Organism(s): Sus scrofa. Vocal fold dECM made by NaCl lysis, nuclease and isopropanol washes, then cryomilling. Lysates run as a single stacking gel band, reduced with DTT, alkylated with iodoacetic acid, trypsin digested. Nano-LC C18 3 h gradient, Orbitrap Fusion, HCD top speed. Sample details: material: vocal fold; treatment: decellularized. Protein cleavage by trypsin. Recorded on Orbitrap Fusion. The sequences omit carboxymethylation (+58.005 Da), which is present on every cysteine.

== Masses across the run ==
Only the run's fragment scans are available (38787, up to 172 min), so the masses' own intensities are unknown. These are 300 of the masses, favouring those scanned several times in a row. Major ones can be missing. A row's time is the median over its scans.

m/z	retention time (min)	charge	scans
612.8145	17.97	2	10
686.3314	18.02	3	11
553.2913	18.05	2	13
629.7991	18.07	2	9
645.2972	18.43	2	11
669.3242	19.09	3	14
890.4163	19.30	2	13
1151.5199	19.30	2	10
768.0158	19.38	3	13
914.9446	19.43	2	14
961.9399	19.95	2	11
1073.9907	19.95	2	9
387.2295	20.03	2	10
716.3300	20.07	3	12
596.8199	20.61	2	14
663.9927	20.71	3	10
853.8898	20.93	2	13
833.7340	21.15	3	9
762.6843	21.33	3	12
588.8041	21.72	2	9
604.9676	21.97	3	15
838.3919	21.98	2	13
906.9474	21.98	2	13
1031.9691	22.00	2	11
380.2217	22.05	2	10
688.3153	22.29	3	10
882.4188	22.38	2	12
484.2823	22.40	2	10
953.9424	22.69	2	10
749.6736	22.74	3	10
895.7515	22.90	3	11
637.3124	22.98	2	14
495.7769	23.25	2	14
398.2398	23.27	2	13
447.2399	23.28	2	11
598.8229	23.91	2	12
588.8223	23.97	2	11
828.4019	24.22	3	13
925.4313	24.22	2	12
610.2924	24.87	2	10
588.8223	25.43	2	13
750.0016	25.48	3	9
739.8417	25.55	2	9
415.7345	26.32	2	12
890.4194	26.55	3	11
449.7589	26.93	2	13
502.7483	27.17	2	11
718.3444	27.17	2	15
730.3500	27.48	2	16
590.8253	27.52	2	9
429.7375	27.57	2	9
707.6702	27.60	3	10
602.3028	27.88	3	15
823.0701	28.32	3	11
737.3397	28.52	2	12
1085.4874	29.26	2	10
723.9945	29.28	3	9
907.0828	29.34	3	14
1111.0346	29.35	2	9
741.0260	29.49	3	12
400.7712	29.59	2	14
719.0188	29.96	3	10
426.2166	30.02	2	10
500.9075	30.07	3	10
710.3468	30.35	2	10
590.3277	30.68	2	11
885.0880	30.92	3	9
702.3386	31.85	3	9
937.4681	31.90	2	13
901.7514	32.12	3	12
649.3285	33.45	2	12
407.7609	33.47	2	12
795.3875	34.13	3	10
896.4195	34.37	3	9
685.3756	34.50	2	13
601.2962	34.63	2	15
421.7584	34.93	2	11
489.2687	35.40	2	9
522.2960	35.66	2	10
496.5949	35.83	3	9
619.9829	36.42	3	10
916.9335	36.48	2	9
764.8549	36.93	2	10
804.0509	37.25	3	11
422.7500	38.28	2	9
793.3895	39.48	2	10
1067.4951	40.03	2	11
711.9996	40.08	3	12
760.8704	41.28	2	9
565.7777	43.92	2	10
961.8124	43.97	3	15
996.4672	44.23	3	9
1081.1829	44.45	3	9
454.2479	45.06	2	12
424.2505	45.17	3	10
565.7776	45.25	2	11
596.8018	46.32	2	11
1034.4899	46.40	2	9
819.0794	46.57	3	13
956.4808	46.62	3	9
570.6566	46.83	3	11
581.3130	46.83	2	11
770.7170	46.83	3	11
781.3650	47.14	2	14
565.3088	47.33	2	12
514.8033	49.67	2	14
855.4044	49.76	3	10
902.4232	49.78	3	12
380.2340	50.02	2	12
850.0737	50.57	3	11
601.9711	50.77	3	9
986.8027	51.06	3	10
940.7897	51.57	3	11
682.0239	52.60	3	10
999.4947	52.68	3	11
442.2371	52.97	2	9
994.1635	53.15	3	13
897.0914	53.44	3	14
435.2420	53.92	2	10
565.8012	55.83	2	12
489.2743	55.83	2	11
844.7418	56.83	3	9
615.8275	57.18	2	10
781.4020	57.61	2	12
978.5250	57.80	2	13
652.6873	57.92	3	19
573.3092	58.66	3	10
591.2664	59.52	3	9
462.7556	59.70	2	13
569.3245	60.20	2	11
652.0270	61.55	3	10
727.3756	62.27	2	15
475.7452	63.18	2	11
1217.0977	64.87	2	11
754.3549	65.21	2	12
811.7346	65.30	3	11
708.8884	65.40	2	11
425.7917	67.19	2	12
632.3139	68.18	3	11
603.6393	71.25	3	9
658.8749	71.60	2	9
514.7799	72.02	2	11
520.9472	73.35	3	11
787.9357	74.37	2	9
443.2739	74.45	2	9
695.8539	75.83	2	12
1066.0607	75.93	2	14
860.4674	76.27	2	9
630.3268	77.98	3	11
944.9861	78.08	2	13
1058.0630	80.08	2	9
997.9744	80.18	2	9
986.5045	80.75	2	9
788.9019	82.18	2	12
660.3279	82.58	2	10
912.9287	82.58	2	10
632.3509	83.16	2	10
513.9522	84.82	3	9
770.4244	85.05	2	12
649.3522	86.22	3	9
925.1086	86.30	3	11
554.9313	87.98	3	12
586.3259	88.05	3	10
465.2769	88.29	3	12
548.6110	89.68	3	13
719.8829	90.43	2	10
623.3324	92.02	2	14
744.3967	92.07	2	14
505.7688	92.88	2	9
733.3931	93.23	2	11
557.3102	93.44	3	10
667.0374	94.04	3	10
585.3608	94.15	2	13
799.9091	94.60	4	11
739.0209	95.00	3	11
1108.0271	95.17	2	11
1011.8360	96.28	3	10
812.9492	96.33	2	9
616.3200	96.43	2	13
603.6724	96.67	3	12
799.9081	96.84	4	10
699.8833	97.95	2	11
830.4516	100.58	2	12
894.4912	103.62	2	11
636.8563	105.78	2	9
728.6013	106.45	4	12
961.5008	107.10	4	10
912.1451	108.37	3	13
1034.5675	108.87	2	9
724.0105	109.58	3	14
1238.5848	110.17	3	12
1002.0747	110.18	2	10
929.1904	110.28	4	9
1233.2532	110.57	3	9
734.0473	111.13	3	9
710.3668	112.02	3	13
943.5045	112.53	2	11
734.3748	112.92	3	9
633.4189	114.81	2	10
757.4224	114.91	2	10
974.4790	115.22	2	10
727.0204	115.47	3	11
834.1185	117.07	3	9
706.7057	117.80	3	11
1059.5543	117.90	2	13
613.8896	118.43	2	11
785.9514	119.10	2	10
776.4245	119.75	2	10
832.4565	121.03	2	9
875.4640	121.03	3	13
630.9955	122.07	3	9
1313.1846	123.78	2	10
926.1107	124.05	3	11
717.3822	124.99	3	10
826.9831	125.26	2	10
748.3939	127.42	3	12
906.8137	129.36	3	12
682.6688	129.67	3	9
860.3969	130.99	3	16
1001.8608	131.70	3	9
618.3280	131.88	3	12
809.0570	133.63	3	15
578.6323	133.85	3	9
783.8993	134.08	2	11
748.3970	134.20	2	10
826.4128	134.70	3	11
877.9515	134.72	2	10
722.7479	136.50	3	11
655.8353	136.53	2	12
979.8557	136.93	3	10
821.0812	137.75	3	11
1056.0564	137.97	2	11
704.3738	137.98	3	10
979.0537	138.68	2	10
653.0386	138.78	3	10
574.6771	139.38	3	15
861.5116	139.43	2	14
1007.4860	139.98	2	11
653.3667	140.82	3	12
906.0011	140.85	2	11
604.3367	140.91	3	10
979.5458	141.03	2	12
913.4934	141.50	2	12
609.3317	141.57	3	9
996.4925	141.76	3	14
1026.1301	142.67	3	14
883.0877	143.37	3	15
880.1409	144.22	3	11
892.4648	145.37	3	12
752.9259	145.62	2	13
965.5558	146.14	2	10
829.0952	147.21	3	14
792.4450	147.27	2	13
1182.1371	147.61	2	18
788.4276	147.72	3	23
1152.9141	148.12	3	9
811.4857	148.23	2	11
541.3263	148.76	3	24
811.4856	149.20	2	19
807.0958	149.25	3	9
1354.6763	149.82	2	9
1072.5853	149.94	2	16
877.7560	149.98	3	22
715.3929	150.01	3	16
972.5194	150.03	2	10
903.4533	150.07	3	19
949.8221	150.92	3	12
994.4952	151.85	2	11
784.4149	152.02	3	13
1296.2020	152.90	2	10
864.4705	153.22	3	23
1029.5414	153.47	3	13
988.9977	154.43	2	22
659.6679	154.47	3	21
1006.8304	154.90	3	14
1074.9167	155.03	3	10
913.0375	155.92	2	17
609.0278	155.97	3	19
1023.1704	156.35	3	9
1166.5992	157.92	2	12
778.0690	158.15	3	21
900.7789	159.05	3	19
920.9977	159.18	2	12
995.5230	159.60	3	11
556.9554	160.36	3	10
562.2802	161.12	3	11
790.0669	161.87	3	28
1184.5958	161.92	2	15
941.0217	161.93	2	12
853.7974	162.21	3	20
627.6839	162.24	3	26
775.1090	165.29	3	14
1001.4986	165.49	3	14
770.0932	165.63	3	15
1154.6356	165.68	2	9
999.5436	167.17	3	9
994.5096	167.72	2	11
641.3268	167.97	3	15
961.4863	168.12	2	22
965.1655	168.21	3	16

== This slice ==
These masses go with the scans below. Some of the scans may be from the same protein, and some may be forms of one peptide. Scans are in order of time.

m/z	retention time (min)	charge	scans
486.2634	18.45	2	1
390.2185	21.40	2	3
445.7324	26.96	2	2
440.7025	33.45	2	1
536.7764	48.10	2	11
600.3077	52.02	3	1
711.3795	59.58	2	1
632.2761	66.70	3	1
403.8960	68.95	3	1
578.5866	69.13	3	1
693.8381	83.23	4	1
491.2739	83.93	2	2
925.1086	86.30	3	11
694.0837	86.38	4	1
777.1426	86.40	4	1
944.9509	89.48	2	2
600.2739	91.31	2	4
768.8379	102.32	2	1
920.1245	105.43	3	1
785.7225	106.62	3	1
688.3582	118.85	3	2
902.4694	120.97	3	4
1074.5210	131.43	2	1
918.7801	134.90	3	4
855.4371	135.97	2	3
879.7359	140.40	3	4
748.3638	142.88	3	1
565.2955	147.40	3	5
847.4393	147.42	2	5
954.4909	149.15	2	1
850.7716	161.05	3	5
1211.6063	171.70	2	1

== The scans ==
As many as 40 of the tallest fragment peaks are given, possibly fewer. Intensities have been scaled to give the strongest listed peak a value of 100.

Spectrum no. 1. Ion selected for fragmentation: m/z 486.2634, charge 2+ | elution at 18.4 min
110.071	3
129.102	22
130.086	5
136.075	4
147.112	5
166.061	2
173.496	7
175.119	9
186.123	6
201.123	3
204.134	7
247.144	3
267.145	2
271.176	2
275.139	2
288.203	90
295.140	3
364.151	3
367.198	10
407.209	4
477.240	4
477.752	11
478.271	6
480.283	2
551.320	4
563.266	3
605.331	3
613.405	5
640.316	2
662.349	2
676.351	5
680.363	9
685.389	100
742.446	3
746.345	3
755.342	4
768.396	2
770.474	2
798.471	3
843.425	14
Peak identities: 129.102 [y1-H2O] | 130.086 [y1-NH3] | 136.075 [imm(Y)] | 147.112 [y1] | 186.123 [y2-H2O] | 204.134 [y2] | 275.139 [b2-NH3] | 364.151 [int. YEA] | 367.198 [y3] | 477.752 [precursor-NH3++] | 480.283 [y4] | 551.320 [y5] | 605.331 [b5] | 662.349 [y6-H2O] | 680.363 [y6] | 768.396 [b6] | 843.425 [y7]
ID: KYEAIYGK
Estimated confidence: 0.99
Alternative assignments: nothing close
Source protein: Trifunctional enzyme subunit alpha, mitochondrial (HADHA, Q29554)

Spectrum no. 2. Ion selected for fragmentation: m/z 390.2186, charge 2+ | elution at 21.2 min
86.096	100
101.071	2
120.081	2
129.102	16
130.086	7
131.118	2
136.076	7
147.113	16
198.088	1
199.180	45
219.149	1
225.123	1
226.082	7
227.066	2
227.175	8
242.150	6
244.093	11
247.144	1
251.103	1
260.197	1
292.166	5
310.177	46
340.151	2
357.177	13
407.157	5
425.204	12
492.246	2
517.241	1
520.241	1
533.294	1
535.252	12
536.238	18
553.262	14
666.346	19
Peak identities: 86.096 [imm(L/I)] | 129.102 [y1-H2O] | 130.086 [y1-NH3] | 136.076 [imm(Y)] | 147.113 [y1] | 199.180 [a2] | 226.082 [int. GEG-H2O] | 227.175 [b2] | 244.093 [int. GEG] | 292.166 [y2-H2O] | 310.177 [y2] | 357.177 [int. LGEG] | 407.157 [int. GEGY] | 535.252 [y5-H2O] | 536.238 [y5-NH3] | 553.262 [y5] | 666.346 [y6]
ID: LLGEGYK
Estimated confidence: 0.20
Alternative assignments: IDYGALK (0.15); LSDFGIK (0.10); none of these (0.55)

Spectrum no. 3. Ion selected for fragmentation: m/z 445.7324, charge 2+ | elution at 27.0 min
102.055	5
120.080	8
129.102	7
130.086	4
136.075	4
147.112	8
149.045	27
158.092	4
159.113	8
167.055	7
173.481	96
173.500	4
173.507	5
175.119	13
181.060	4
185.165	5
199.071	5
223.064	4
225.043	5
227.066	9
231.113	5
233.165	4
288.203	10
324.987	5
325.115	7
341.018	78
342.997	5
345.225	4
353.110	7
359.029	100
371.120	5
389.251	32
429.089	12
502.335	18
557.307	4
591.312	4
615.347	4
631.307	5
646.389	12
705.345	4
Peak identities: 102.055 [a1] | 158.092 [y1-NH3] | 175.119 [y1] | 227.066 [b2-H2O] | 288.203 [y2] | 371.120 [b4-H2O] | 389.251 [y3] | 502.335 [y4] | 646.389 [y6]
ID: EDGSLTIR
Estimated confidence: 0.99
Alternative assignments: nothing close
Source protein: Heat shock protein beta-7 (HSPB7, A0A8W4FRH2)

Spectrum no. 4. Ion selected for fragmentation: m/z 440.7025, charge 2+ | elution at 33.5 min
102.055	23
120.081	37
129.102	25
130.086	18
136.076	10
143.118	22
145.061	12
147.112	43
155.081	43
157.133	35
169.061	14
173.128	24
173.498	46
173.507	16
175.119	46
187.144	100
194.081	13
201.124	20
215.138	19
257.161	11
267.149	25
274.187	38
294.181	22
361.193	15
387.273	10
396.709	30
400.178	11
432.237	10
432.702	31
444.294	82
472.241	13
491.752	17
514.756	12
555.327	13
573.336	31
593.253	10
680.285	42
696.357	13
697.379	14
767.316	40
Peak identities: 173.128 [a2] | 175.119 [y1] | 201.124 [b2] | 432.237 [y3] | 593.253 [y4] | 680.285 [y5] | 767.316 [y6]
ID: LSSCAWR
Estimated confidence: 0.99
Alternative assignments: nothing close
Source protein: Proteoglycan 3 (A0A480R359)

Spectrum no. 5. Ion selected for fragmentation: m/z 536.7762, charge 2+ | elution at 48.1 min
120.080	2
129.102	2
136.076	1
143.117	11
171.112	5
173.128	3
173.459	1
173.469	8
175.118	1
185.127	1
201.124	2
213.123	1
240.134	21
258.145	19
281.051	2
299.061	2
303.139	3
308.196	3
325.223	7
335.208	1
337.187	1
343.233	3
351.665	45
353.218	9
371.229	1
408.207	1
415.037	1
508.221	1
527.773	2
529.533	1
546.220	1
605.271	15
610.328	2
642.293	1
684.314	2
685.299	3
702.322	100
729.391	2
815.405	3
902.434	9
Peak identities: 143.117 [a2] | 171.112 [b2] | 173.128 [int. LS-CO] | 175.118 [y1] | 201.124 [int. LS] | 240.134 [b3-H2O] | 258.145 [b3] | 303.139 [y5++] | 308.196 [int. LPP] | 343.233 [a4] | 351.665 [y6++] | 353.218 [b4-H2O] | 371.229 [b4] | 408.207 [y7++] | 508.221 [y4] | 527.773 [precursor-H2O++] | 605.271 [y5] | 684.314 [y6-H2O] | 685.299 [y6-NH3] | 702.322 [y6] | 815.405 [y7] | 902.434 [y8]
ID: GLSLPPACTR
Estimated confidence: 0.99
Alternative assignments: nothing close
Source protein: Creatine kinase S-type, mitochondrial (CKMT2, A0A8D0IHC6)

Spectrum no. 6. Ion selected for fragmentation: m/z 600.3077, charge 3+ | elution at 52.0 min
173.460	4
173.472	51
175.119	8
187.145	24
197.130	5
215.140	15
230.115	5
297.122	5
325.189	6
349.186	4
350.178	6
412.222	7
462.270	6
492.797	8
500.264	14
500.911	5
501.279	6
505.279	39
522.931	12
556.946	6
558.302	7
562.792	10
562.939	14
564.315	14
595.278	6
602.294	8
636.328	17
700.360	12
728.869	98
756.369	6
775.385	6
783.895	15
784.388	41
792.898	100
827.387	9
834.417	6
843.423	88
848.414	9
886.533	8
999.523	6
Peak identities: 175.119 [y1] | 187.145 [a2] | 197.130 [b2-H2O] | 215.140 [b2] | 230.115 [int. TQ] | 325.189 [b3-H2O] | 349.186 [y3] | 462.270 [y4] | 505.279 [y8++] | 562.792 [y9++] | 636.328 [y10++] | 700.360 [y11++] | 728.869 [y12++] | 783.895 [y13-H2O++] | 784.388 [y13-NH3++] | 792.898 [y13++] | 834.417 [y14-H2O++] | 843.423 [y14++]
ID: ITQGQFDERYVLSSR
Estimated confidence: 0.99
Alternative assignments: nothing close
Source protein: Creatine kinase S-type, mitochondrial (CKMT2, A0A8D0IHC6)

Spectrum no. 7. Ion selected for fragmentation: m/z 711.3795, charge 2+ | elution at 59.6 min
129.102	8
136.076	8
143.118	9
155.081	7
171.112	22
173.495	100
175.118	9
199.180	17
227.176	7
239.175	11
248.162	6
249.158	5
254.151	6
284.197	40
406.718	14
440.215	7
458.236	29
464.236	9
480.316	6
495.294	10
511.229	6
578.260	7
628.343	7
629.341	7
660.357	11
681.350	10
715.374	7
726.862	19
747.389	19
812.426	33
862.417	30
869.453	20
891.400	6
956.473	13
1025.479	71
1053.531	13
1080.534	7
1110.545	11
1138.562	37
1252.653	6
Peak identities: 129.102 [y1-H2O] | 136.076 [imm(Y)] | 143.118 [a2] | 171.112 [b2] | 248.162 [y2] | 284.197 [b3] | 464.236 [y4] | 660.357 [y6] | 747.389 [y7] | 862.417 [y8] | 1025.479 [y9] | 1138.562 [y10]
ID: VAIIYDSPVTDTK
Estimated confidence: 0.99
Alternative assignments: nothing close
Source protein: Acyl-CoA synthetase short-chain family member 3, mitochondrial (A0A480TKZ3)

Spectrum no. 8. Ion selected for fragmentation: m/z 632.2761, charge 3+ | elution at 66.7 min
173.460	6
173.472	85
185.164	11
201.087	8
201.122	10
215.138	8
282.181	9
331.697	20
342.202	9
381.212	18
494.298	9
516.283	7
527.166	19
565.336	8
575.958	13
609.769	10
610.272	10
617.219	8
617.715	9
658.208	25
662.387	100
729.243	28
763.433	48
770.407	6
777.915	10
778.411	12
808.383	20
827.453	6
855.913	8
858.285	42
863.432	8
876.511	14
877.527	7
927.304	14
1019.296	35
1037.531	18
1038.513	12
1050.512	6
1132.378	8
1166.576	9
Peak identities: 201.087 [int. AE] | 201.122 [y2-NH3] | 215.138 [int. LT] | 282.181 [int. PAI] | 331.697 [y6++] | 381.212 [y3] | 494.298 [y4] | 516.283 [int. PAIYA] | 527.166 [b4] | 565.336 [y5] | 617.219 [b10++] | 617.715 [b10++ M+1] | 658.208 [b5] | 662.387 [y6] | 729.243 [b6] | 763.433 [y7] | 858.285 [b7] | 876.511 [y8] | 1019.296 [b8] | 1037.531 [y9] | 1132.378 [b9] | 1166.576 [y10]
ID: HNNCMAECLTPAIYAK
Estimated confidence: 0.99
Alternative assignments: nothing close
Source protein: Creatine kinase S-type, mitochondrial (CKMT2, A0A8D0IHC6)

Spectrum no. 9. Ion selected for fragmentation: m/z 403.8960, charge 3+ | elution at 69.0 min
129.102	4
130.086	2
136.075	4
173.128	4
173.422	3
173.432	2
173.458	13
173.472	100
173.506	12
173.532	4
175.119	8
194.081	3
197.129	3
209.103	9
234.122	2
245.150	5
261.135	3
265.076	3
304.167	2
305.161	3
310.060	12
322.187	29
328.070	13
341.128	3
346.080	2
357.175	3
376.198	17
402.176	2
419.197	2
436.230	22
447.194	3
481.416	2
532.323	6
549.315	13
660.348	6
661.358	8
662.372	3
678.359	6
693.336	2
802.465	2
Peak identities: 175.119 [y1] | 209.103 [b2] | 305.161 [y2-NH3] | 322.187 [b3] | 357.175 [int. EIN] | 436.230 [y3] | 532.323 [b5] | 549.315 [y4] | 660.348 [y5-H2O] | 678.359 [y5]
ID: AHLPLEINFR
Estimated confidence: 0.99
Alternative assignments: nothing close
Source protein: Laminin subunit alpha-4 (A0A4X1V4N3)

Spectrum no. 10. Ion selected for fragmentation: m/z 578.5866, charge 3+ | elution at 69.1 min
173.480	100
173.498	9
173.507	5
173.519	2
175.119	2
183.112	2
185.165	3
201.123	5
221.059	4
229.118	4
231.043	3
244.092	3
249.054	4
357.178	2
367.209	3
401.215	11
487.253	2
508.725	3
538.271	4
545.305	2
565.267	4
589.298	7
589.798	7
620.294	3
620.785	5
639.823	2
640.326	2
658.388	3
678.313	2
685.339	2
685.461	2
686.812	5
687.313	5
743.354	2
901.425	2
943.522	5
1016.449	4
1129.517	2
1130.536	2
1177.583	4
Peak identities: 175.119 [y1] | 221.059 [a2] | 231.043 [b2-H2O] | 249.054 [b2] | 357.178 [int. LDQ] | 401.215 [y3] | 508.725 [y8++] | 538.271 [y4] | 565.267 [y9++] | 620.294 [y10-H2O++] | 620.785 [y10-NH3++] | 685.339 [y5] | 686.812 [y11++] | 687.313 [y11++ M+1] | 743.354 [y12++] | 901.425 [y7] | 1016.449 [y8] | 1129.517 [y9]
ID: CSLDQLDDTFHPER
Estimated confidence: 0.99
Alternative assignments: nothing close
Source protein: Dysferlin (A0A8D0WS70)

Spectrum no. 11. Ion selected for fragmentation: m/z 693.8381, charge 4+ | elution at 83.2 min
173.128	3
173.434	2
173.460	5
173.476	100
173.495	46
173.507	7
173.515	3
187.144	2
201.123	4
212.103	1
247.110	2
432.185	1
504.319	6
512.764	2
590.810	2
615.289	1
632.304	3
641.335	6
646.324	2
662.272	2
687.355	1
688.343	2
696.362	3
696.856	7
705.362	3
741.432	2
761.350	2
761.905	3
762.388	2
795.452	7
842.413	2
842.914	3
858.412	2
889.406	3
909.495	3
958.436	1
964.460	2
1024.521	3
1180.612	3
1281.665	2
Peak identities: 173.128 [a2] | 201.123 [b2] | 432.185 [int. PNGY] | 504.319 [y4] | 512.764 [y9++] | 590.810 [y11++] | 632.304 [b6] | 641.335 [y12++] | 646.324 [int. PNGYTL] | 696.362 [y13-H2O++] | 696.856 [y13-NH3++] | 705.362 [y13++] | 761.905 [y14++] | 795.452 [y7] | 842.413 [y15++] | 842.914 [y15++ M+1] | 909.495 [y8] | 1024.521 [y9] | 1180.612 [y11] | 1281.665 [y12]
ID: VTPNGYTLDQCIQTGVDNPGHPFIK
Estimated confidence: 0.90
Alternative assignments: nothing close
Source protein: Creatine kinase S-type, mitochondrial (CKMT2, A0A8D0IHC6)

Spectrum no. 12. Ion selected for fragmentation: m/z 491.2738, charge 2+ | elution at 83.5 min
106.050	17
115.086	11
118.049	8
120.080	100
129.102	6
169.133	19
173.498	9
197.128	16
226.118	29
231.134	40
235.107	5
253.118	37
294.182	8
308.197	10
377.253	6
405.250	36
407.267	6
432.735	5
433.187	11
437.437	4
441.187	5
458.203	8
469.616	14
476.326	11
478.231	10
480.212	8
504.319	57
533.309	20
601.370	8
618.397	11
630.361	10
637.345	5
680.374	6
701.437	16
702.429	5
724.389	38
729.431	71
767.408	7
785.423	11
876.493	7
Peak identities: 106.050 [y1] | 120.080 [imm(F)] | 169.133 [a2] | 197.128 [b2] | 226.118 [int. PQ] | 235.107 [y2-H2O] | 253.118 [y2] | 294.182 [b3] | 308.197 [int. PPL] | 405.250 [int. PPPL] | 476.326 [a5] | 478.231 [y4] | 504.319 [b5] | 533.309 [int. PPLPQ] | 601.370 [b6] | 630.361 [int. PPPLPQ] | 680.374 [int. PPLPQF] | 701.437 [a7] | 729.431 [b7] | 767.408 [y7-H2O] | 785.423 [y7] | 876.493 [b8]
ID: VPPPLPQFS
Estimated confidence: 0.98
Alternative assignments: nothing close
Source protein: Creatine kinase S-type, mitochondrial (CKMT2, A0A8D0IHC6)

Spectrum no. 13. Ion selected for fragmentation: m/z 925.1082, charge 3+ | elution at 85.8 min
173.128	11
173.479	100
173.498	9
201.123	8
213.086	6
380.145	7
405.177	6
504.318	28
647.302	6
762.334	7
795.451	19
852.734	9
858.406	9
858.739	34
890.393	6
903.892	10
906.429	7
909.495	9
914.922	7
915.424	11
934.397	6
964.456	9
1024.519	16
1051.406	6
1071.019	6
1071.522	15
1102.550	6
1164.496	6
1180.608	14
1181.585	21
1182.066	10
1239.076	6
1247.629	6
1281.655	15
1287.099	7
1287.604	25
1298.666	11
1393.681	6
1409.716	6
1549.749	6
Relative to scan 11, the neutral mass is about 0.98 Da heavier. The peaks in common include that scan's b2, y4, y7, y8, y9, y11 and y12.
Peak identities: 173.128 [a2] | 201.123 [b2] | 504.318 [y4] | 647.302 [int. PN[Deamidated]GYTL] | 795.451 [y7] | 858.406 [y23+++] | 909.495 [y8] | 1024.519 [y9] | 1071.019 [y19++] | 1180.608 [y11] | 1281.655 [y12] | 1287.099 [y23++] | 1409.716 [y13]
ID: VTPN[Deamidated]GYTLDQCIQTGVDNPGHPFIK
Estimated confidence: 0.80
Alternative assignments: none of these (0.20)
Source protein: Creatine kinase S-type, mitochondrial (CKMT2, A0A8D0IHC6), if the peptide is right

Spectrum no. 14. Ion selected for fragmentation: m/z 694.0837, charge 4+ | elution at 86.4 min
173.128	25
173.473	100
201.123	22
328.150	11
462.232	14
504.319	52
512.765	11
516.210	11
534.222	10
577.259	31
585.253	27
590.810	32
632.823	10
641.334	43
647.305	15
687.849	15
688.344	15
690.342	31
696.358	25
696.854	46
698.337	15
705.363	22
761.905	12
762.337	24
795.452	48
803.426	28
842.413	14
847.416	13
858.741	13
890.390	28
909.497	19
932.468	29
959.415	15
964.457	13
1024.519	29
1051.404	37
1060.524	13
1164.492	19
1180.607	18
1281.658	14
Against scan 11, this peptide measures about 0.98 Da heavier. Shared peaks include that scan's y9++, y11, y11++, y12, y12++, y13++, y14++ and y15++.
Peak identities: 173.128 [a2] | 201.123 [b2] | 504.319 [y4] | 512.765 [y9++] | 534.222 [int. PN[Deamidated]GYT] | 590.810 [y11++] | 632.823 [y12-NH3++] | 641.334 [y12++] | 647.305 [int. PN[Deamidated]GYTL] | 696.358 [y13-H2O++] | 696.854 [y13-NH3++] | 705.363 [y13++] | 761.905 [y14++] | 795.452 [y7] | 842.413 [y15++] | 847.416 [b8] | 909.497 [y8] | 1024.519 [y9] | 1180.607 [y11] | 1281.658 [y12]
ID: VTPN[Deamidated]GYTLDQCIQTGVDNPGHPFIK
Estimated confidence: 0.75
Alternative assignments: none of these (0.25)
Source protein: Creatine kinase S-type, mitochondrial (CKMT2, A0A8D0IHC6), if the peptide is right

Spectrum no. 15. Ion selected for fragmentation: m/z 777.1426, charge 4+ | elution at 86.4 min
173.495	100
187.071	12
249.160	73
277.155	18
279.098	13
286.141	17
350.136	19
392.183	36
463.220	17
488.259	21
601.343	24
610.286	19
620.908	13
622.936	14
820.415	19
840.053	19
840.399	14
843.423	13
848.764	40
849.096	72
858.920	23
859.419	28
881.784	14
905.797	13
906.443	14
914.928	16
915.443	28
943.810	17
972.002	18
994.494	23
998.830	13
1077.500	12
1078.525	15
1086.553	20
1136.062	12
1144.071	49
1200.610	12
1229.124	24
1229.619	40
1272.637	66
Peak identities: 187.071 [int. DA] | 249.160 [a2] | 277.155 [b2] | 279.098 [int. YD] | 286.141 [int. DAV] | 350.136 [int. YDA] | 392.183 [b3] | 463.220 [b4] | 488.259 [y4] | 601.343 [y5] | 848.764 [y22+++] | 849.096 [y22+++ M+1] | 858.920 [y14++] | 859.419 [y14++ M+1] | 881.784 [y23+++] | 943.810 [y25+++] | 972.002 [y16++] | 1086.553 [y18++] | 1144.071 [y19++] | 1200.610 [y20++] | 1229.124 [y21++] | 1229.619 [y21++ M+1] | 1272.637 [y22++]
ID: IYDAVSGIDTQIIYHKDESENLLNQAR
Estimated confidence: 0.99
Alternative assignments: nothing close
Source protein: Laminin subunit alpha-4 (A0A4X1V4N3)

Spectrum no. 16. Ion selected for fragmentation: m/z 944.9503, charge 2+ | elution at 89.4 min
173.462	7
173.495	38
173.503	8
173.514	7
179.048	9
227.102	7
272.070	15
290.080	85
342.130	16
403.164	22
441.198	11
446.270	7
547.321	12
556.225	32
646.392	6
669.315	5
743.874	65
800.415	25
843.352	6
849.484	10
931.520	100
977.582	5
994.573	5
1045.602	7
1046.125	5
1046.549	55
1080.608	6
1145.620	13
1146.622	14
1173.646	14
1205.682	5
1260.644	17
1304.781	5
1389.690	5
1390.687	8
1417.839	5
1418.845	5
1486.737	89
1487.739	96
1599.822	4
Peak identities: 227.102 [int. PE] | 272.070 [b2-H2O] | 290.080 [b2] | 342.130 [int. PED] | 403.164 [b3] | 441.198 [int. PEDV] | 446.270 [y4] | 547.321 [y5] | 556.225 [int. PEDVD] | 646.392 [y6] | 743.874 [y14++] | 800.415 [y15++] | 843.352 [b7] | 931.520 [y9] | 1046.549 [y10] | 1145.620 [y11] | 1146.622 [y11 M+1] | 1260.644 [y12] | 1389.690 [y13] | 1390.687 [y13 M+1] | 1486.737 [y14] | 1487.739 [y14 M+1] | 1599.822 [y15]
ID: CQLPEDVDPTSVTSALR
Estimated confidence: 0.99
Alternative assignments: nothing close
Source protein: Heat shock protein beta-7 (HSPB7, A0A8W4FRH2)

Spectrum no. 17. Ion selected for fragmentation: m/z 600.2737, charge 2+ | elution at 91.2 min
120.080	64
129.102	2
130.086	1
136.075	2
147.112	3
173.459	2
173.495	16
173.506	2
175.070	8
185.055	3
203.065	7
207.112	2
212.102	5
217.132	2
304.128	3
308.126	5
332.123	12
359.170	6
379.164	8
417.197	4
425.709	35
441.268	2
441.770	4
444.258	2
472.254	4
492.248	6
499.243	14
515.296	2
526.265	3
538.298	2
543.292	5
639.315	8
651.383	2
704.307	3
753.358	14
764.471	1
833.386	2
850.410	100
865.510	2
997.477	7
Peak identities: 120.080 [imm(F)] | 129.102 [y1-H2O] | 130.086 [y1-NH3] | 147.112 [y1] | 175.070 [a2] | 185.055 [b2-H2O] | 203.065 [b2] | 212.102 [int. PN] | 308.126 [y2] | 332.123 [b3-H2O] | 359.170 [int. FPN] | 379.164 [y3] | 417.197 [y7-NH3++] | 425.709 [y7++] | 472.254 [int. PNFL] | 492.248 [y4] | 499.243 [y8++] | 543.292 [int. PNFLA] | 639.315 [y5] | 704.307 [int. PNFLAC] | 753.358 [y6] | 833.386 [y7-NH3] | 850.410 [y7] | 997.477 [y8]
ID: DSFPNFLACK
Estimated confidence: 0.99
Alternative assignments: nothing close
Source protein: NADH dehydrogenase [ubiquinone] 1 beta subcomplex subunit 7 (NDUFB7, F1SCH1)

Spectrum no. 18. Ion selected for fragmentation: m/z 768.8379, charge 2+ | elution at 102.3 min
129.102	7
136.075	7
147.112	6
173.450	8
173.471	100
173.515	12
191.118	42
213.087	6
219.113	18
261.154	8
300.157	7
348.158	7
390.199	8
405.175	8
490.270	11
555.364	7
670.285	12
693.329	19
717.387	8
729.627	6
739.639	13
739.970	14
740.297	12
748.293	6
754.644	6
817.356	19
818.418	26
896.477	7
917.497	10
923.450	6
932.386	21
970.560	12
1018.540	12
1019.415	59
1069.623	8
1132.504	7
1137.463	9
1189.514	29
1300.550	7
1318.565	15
Peak identities: 129.102 [y1-H2O] | 147.112 [y1] | 191.118 [a2] | 219.113 [b2] | 300.157 [int. EGL] | 348.158 [b3] | 405.175 [b4] | 670.285 [y5] | 817.356 [y6] | 932.386 [y7] | 1019.415 [y8] | 1132.504 [y9] | 1189.514 [y10] | 1300.550 [y11-H2O] | 1318.565 [y11]
ID: AFEGLSDFCNTFK
Estimated confidence: 0.99
Alternative assignments: nothing close
Source protein: Dysferlin (A0A8D0WS70)

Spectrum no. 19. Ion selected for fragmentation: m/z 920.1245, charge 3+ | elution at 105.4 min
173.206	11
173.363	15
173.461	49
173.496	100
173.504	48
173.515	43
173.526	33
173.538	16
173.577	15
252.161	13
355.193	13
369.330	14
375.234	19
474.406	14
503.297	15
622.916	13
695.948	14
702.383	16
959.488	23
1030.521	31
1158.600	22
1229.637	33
Peak identities: 375.234 [y3] | 503.297 [y4] | 702.383 [y6] | 959.488 [y8] | 1030.521 [y9] | 1158.600 [y10] | 1229.637 [y11]
ID: AAEDAASSLSGLQTQVAQAEQQAQSLR
Estimated confidence: 0.90
Alternative assignments: nothing close
Source protein: FYVE and coiled-coil domain-containing protein 1 (FYCO1, A0A8D1HG04)

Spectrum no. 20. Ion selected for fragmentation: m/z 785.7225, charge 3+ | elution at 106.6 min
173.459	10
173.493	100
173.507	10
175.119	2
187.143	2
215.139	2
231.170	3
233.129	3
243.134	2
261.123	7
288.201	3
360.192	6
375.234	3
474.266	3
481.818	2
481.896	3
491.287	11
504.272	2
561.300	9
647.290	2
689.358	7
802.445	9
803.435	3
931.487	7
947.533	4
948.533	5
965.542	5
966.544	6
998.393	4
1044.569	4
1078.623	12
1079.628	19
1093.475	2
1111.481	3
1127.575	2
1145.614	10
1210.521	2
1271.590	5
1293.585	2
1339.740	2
Peak identities: 175.119 [y1] | 288.201 [y2] | 375.234 [y3] | 504.272 [y4] | 561.300 [y5] | 689.358 [y6] | 802.445 [y7] | 931.487 [y8] | 998.393 [b10] | 1044.569 [y9] | 1093.475 [b11-H2O] | 1111.481 [b11] | 1127.575 [y21++] | 1145.614 [y10] | 1210.521 [b12] | 1293.585 [b13-H2O] | 1339.740 [y12-H2O]
ID: TTFGGSCSAQLVTLELQGESLR
Estimated confidence: 0.99
Alternative assignments: nothing close
Source protein: Lysosome-associated membrane glycoprotein 1 (LAMP1, A0A8D1DTS3)

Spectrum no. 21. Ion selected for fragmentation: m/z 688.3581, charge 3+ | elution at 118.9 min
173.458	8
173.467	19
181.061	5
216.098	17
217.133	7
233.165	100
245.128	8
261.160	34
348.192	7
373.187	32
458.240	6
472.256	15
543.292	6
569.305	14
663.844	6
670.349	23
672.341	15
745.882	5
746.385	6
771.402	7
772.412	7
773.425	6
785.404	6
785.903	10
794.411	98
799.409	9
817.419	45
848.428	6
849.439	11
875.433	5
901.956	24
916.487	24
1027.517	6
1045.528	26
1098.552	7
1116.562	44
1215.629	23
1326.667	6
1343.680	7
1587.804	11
Peak identities: no ion series assigned
ID: none found

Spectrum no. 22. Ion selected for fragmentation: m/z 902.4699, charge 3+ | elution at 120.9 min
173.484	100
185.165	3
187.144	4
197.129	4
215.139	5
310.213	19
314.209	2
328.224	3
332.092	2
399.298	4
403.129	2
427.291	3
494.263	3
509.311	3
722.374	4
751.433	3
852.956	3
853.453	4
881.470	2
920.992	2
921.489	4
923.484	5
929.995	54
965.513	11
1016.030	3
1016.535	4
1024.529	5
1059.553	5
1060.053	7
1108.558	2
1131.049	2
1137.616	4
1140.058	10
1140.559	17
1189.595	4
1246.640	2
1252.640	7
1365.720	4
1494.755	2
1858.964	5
Peak identities: 187.144 [a2] | 197.129 [b2-H2O] | 215.139 [b2] | 310.213 [b3-H2O] | 314.209 [int. TLV] | 328.224 [b3] | 399.298 [a4] | 427.291 [b4] | 494.263 [int. PGPLE] | 509.311 [y4] | 751.433 [y6] | 852.956 [y15++] | 853.453 [y15++ M+1] | 881.470 [y16++] | 920.992 [y17-H2O++] | 921.489 [y17-NH3++] | 923.484 [y8] | 929.995 [y17++] | 965.513 [y18++] | 1016.030 [y19++] | 1016.535 [y19++ M+1] | 1024.529 [y9] | 1059.553 [y20++] | 1060.053 [y20++ M+1] | 1131.049 [y21-H2O++] | 1137.616 [y10] | 1140.058 [y21++] | 1140.559 [y21++ M+1] | 1189.595 [y22++] | 1252.640 [y11] | 1365.720 [y12] | 1494.755 [y13] | 1858.964 [y17]
ID: LTLVCSTAPGPLELDLTGDLESFKK
Estimated confidence: 0.99
Alternative assignments: nothing close
Source protein: Rho GDP-dissociation inhibitor 1 (ARHGDIA, A0A8D1SFL6)

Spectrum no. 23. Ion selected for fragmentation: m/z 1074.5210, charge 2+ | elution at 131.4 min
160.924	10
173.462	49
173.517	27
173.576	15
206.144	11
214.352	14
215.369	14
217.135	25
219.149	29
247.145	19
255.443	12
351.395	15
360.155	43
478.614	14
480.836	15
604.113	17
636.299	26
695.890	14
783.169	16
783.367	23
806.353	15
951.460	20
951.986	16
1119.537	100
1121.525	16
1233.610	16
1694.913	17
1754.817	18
Peak identities: 219.149 [a2] | 247.145 [b2] | 360.155 [int. PFD] | 636.299 [int. PFDYL] | 951.460 [y8] | 1119.537 [y10] | 1754.817 [y15]
ID: FVFPFDYLPAEQVCTVSK
Estimated confidence: 0.60
Alternative assignments: none of these (0.40)
Source protein: Dysferlin (A0A8D0WS70), if the peptide is right

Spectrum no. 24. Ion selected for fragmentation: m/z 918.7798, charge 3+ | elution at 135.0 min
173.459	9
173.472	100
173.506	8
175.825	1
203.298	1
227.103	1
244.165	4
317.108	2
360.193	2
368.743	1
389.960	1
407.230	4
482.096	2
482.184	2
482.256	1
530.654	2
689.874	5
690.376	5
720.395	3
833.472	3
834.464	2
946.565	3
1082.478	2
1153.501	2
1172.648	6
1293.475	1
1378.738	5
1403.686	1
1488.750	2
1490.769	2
Peak identities: 244.165 [y2] | 407.230 [y3] | 720.395 [y6] | 833.472 [y7] | 946.565 [y8] | 1082.478 [b8] | 1153.501 [b9] | 1172.648 [y10] | 1488.750 [y13]
ID: YYQSPWEQAISNDPELLEALYPK
Estimated confidence: 0.90
Alternative assignments: nothing close
Source protein: Myozenin 2 (A0A4X1V397)

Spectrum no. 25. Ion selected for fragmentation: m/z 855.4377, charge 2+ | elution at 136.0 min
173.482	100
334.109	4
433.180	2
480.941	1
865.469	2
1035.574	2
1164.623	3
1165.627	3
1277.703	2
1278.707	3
Peak identities: 334.109 [b3] | 433.180 [b4] | 865.469 [y7] | 1035.574 [y9] | 1164.623 [y10] | 1165.627 [y10 M+1] | 1277.703 [y11] | 1278.707 [y11 M+1]
ID: ADM[Oxidation]VIEAVFEELSLK
Estimated confidence: 0.90
Alternative assignments: nothing close
Source protein: Trifunctional enzyme subunit alpha, mitochondrial (HADHA, Q29554)

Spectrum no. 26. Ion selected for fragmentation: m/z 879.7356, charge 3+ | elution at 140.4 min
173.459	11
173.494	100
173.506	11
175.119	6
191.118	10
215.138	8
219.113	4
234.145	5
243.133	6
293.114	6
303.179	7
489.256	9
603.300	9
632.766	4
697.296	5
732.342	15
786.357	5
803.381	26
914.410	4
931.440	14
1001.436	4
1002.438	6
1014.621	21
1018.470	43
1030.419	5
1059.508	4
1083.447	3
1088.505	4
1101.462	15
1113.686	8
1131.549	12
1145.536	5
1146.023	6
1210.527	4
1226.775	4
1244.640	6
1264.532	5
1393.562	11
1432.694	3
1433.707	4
Peak identities: 175.119 [y1] | 215.138 [a2] | 243.133 [b2] | 293.114 [int. YE] | 303.179 [y2] | 489.256 [y3] | 603.300 [y4] | 697.296 [b6-H2O] | 732.342 [y5] | 786.357 [b7] | 803.381 [y6] | 914.410 [y7-NH3] | 931.440 [y7] | 1001.436 [y8-NH3] | 1018.470 [y8] | 1030.419 [b9] | 1083.447 [b10-H2O] | 1101.462 [b10] | 1131.549 [y9] | 1244.640 [y10] | 1264.532 [b11] | 1393.562 [b12]
ID: ELVDEEADEAYELLSQAENWQR
Estimated confidence: 0.99
Alternative assignments: nothing close
Source protein: Laminin subunit alpha-4 (A0A4X1V4N3)

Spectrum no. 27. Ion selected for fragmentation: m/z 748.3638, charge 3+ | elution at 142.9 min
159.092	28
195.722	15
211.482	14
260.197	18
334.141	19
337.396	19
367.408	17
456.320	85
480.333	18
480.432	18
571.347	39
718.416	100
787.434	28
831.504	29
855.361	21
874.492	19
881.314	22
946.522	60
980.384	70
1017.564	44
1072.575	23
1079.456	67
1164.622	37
Peak identities: 260.197 [y2] | 334.141 [int. FAD] | 456.320 [y4] | 571.347 [y5] | 718.416 [y6] | 831.504 [y7] | 946.522 [y8] | 980.384 [b9] | 1017.564 [y9] | 1079.456 [b10] | 1164.622 [y10]
ID: VAGDEESYEVFADLFDPVIK
Estimated confidence: 0.90
Alternative assignments: nothing close
Source protein: Creatine kinase S-type, mitochondrial (CKMT2, A0A8D0IHC6)

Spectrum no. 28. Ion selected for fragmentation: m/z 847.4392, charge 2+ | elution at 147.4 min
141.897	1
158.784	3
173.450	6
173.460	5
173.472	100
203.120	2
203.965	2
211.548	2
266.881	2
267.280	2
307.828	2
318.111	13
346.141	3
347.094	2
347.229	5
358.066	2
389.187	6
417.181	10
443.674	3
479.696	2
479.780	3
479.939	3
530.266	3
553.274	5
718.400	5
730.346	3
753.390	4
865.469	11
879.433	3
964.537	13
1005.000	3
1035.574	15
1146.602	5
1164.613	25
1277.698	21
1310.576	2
Relative to scan 25, the neutral mass is about 16.00 Da lighter. The peaks in common include that scan's y7, y9, y10 and y11. Shifted by that mass: scan 25's b3 to 318.111, b4 to 417.181.
Peak identities: 318.111 [b3] | 346.141 [int. DMV] | 347.229 [y3] | 389.187 [a4] | 417.181 [b4] | 530.266 [b5] | 718.400 [y6] | 730.346 [b7] | 865.469 [y7] | 964.537 [y8] | 1035.574 [y9] | 1146.602 [y10-H2O] | 1164.613 [y10] | 1277.698 [y11]
ID: ADMVIEAVFEELSLK
Estimated confidence: 0.99
Alternative assignments: nothing close
Source protein: Trifunctional enzyme subunit alpha, mitochondrial (HADHA, Q29554)

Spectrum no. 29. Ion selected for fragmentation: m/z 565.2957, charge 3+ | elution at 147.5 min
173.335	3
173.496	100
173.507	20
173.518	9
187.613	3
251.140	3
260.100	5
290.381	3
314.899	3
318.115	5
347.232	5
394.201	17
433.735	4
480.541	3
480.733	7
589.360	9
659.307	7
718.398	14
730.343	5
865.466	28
The same neutral mass as scan 28, at another charge and at about the same time. Shared peaks include that scan's b3, b7, y3, y6 and y7.
Peak identities: 318.115 [b3] | 347.232 [y3] | 589.360 [y5] | 659.307 [b6] | 718.398 [y6] | 730.343 [b7] | 865.466 [y7]
ID: ADMVIEAVFEELSLK
Estimated confidence: 0.99
Alternative assignments: nothing close
Source protein: Trifunctional enzyme subunit alpha, mitochondrial (HADHA, Q29554)

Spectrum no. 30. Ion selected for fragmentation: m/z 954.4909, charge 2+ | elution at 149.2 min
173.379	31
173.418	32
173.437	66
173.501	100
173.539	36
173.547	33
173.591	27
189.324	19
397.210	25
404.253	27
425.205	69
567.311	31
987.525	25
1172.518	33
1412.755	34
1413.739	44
Peak identities: 397.210 [a4] | 404.253 [y4] | 425.205 [b4] | 567.311 [y5] | 1412.755 [y13]
ID: [Gln->pyro-Glu]-QAELAGTADQFILYLGSK
Estimated confidence: 0.60
Alternative assignments: none of these (0.40)
Source protein: Laminin subunit alpha-4 (A0A4X1V4N3), if the peptide is right

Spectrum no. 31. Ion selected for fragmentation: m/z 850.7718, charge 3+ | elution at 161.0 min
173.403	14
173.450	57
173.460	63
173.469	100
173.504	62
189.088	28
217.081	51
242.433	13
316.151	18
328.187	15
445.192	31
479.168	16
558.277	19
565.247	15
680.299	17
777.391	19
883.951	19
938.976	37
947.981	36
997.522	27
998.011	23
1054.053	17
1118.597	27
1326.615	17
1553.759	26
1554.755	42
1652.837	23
Peak identities: 189.088 [a2] | 217.081 [b2] | 316.151 [b3] | 328.187 [int. VID] | 445.192 [b4] | 558.277 [b5] | 680.299 [y5] | 777.391 [y13++] | 938.976 [y16-NH3++] | 1553.759 [y13] | 1554.755 [y13 M+1] | 1652.837 [y14]
ID: SEVELVQIVIDGVNYLVDCEKK
Estimated confidence: 0.90
Alternative assignments: nothing close
Source protein: Creatine kinase S-type, mitochondrial (CKMT2, A0A8D0IHC6)

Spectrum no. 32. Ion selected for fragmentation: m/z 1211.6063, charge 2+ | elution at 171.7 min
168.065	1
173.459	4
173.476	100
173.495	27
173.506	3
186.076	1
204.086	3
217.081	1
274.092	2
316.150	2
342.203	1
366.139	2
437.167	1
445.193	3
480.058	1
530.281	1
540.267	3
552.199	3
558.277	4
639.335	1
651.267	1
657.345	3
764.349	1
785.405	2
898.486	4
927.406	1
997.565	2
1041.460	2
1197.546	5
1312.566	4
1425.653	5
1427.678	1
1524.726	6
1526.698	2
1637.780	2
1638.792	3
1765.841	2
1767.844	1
Against scan 31, the neutral mass is about 128.10 Da lighter. Shared peaks include scan 31's b2, b3, b4 and b5. Shifted by that mass: that scan's y5 to 552.199 (y4 here), y13 to 1425.653 (y12 here), y14 to 1524.726 (y13 here).
Peak identities: 217.081 [b2] | 316.150 [b3] | 342.203 [int. VEL] | 437.167 [y3] | 445.193 [b4] | 530.281 [a5] | 540.267 [b5-H2O] | 552.199 [y4] | 558.277 [b5] | 639.335 [b6-H2O] | 651.267 [y5] | 657.345 [b6] | 764.349 [y6] | 785.405 [b7] | 898.486 [b8] | 927.406 [y7] | 997.565 [b9] | 1041.460 [y8] | 1197.546 [y10] | 1312.566 [y11] | 1425.653 [y12] | 1524.726 [y13] | 1765.841 [y15]
ID: SEVELVQIVIDGVNYLVDCEK
Estimated confidence: 0.99
Alternative assignments: nothing close
Source protein: Creatine kinase S-type, mitochondrial (CKMT2, A0A8D0IHC6)

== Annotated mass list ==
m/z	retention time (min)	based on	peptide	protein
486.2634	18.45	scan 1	KYEAIYGK	HADHA
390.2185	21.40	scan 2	LLGEGYK (only a guess)	-
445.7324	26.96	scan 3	EDGSLTIR	HSPB7
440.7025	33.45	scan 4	LSSCAWR	Proteoglycan 3 (A0A480R359)
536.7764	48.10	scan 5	GLSLPPACTR	CKMT2
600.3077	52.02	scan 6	ITQGQFDERYVLSSR	CKMT2
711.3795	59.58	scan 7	VAIIYDSPVTDTK	Acyl-CoA synthetase short-chain family member 3, mitochondrial (A0A480TKZ3)
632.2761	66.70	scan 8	HNNCMAECLTPAIYAK	CKMT2
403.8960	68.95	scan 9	AHLPLEINFR	Laminin subunit alpha-4 (A0A4X1V4N3)
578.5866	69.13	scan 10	CSLDQLDDTFHPER	Dysferlin (A0A8D0WS70)
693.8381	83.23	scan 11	VTPNGYTLDQCIQTGVDNPGHPFIK	CKMT2
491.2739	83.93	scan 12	VPPPLPQFS	CKMT2
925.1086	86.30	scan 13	VTPN[Deamidated]GYTLDQCIQTGVDNPGHPFIK (uncertain)	CKMT2, if the peptide is right
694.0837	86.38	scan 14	VTPN[Deamidated]GYTLDQCIQTGVDNPGHPFIK (uncertain)	CKMT2, if the peptide is right
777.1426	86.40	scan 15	IYDAVSGIDTQIIYHKDESENLLNQAR	Laminin subunit alpha-4 (A0A4X1V4N3)
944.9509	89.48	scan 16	CQLPEDVDPTSVTSALR	HSPB7
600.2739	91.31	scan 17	DSFPNFLACK	NDUFB7
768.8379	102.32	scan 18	AFEGLSDFCNTFK	Dysferlin (A0A8D0WS70)
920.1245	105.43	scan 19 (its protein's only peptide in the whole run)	AAEDAASSLSGLQTQVAQAEQQAQSLR	FYCO1 (rests on one peptide)
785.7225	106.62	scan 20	TTFGGSCSAQLVTLELQGESLR	LAMP1
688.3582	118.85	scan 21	not assigned	-
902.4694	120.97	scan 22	LTLVCSTAPGPLELDLTGDLESFKK	ARHGDIA
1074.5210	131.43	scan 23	FVFPFDYLPAEQVCTVSK (uncertain)	Dysferlin (A0A8D0WS70), if the peptide is right
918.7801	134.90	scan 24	YYQSPWEQAISNDPELLEALYPK	Myozenin 2 (A0A4X1V397)
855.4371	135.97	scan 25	ADM[Oxidation]VIEAVFEELSLK	HADHA
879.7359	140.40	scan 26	ELVDEEADEAYELLSQAENWQR	Laminin subunit alpha-4 (A0A4X1V4N3)
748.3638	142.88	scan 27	VAGDEESYEVFADLFDPVIK	CKMT2
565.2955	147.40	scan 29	ADMVIEAVFEELSLK	HADHA
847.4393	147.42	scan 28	ADMVIEAVFEELSLK	HADHA
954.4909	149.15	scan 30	[Gln->pyro-Glu]-QAELAGTADQFILYLGSK (uncertain)	Laminin subunit alpha-4 (A0A4X1V4N3), if the peptide is right
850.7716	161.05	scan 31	SEVELVQIVIDGVNYLVDCEKK	CKMT2
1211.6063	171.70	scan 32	SEVELVQIVIDGVNYLVDCEK	CKMT2

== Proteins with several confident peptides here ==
- Scans 1, 25, 28 and 29: 2 peptides of Trifunctional enzyme subunit alpha, mitochondrial (HADHA, Q29554). These scans cover residues 441-455 and 735-742 of its 763 residues.
- Scans 3 and 16: 2 peptides of Heat shock protein beta-7 (HSPB7, A0A8W4FRH2). These scans cover residues 130-154 of its 174 residues.
- Scans 5, 6, 8, 11, 12, 27, 31 and 32: 8 peptides of Creatine kinase S-type, mitochondrial (CKMT2, A0A8D0IHC6). These scans cover residues 26-41, 46-70, 75-94, 116-130, 139-148, 345-366 and 375-383 of its 385 residues. Scans 13 and 14 may belong here too.
- Scans 9, 15 and 26: 3 peptides of Laminin subunit alpha-4 (A0A4X1V4N3). These scans cover residues 441-462, 651-677 and 1191-1200 of its 1824 residues. Scan 30 may belong here too.
- Scans 10 and 18: 2 peptides of Dysferlin (A0A8D0WS70). These scans cover residues 1569-1581 and 1997-2010 of its 2123 residues. Scan 23 may belong here too.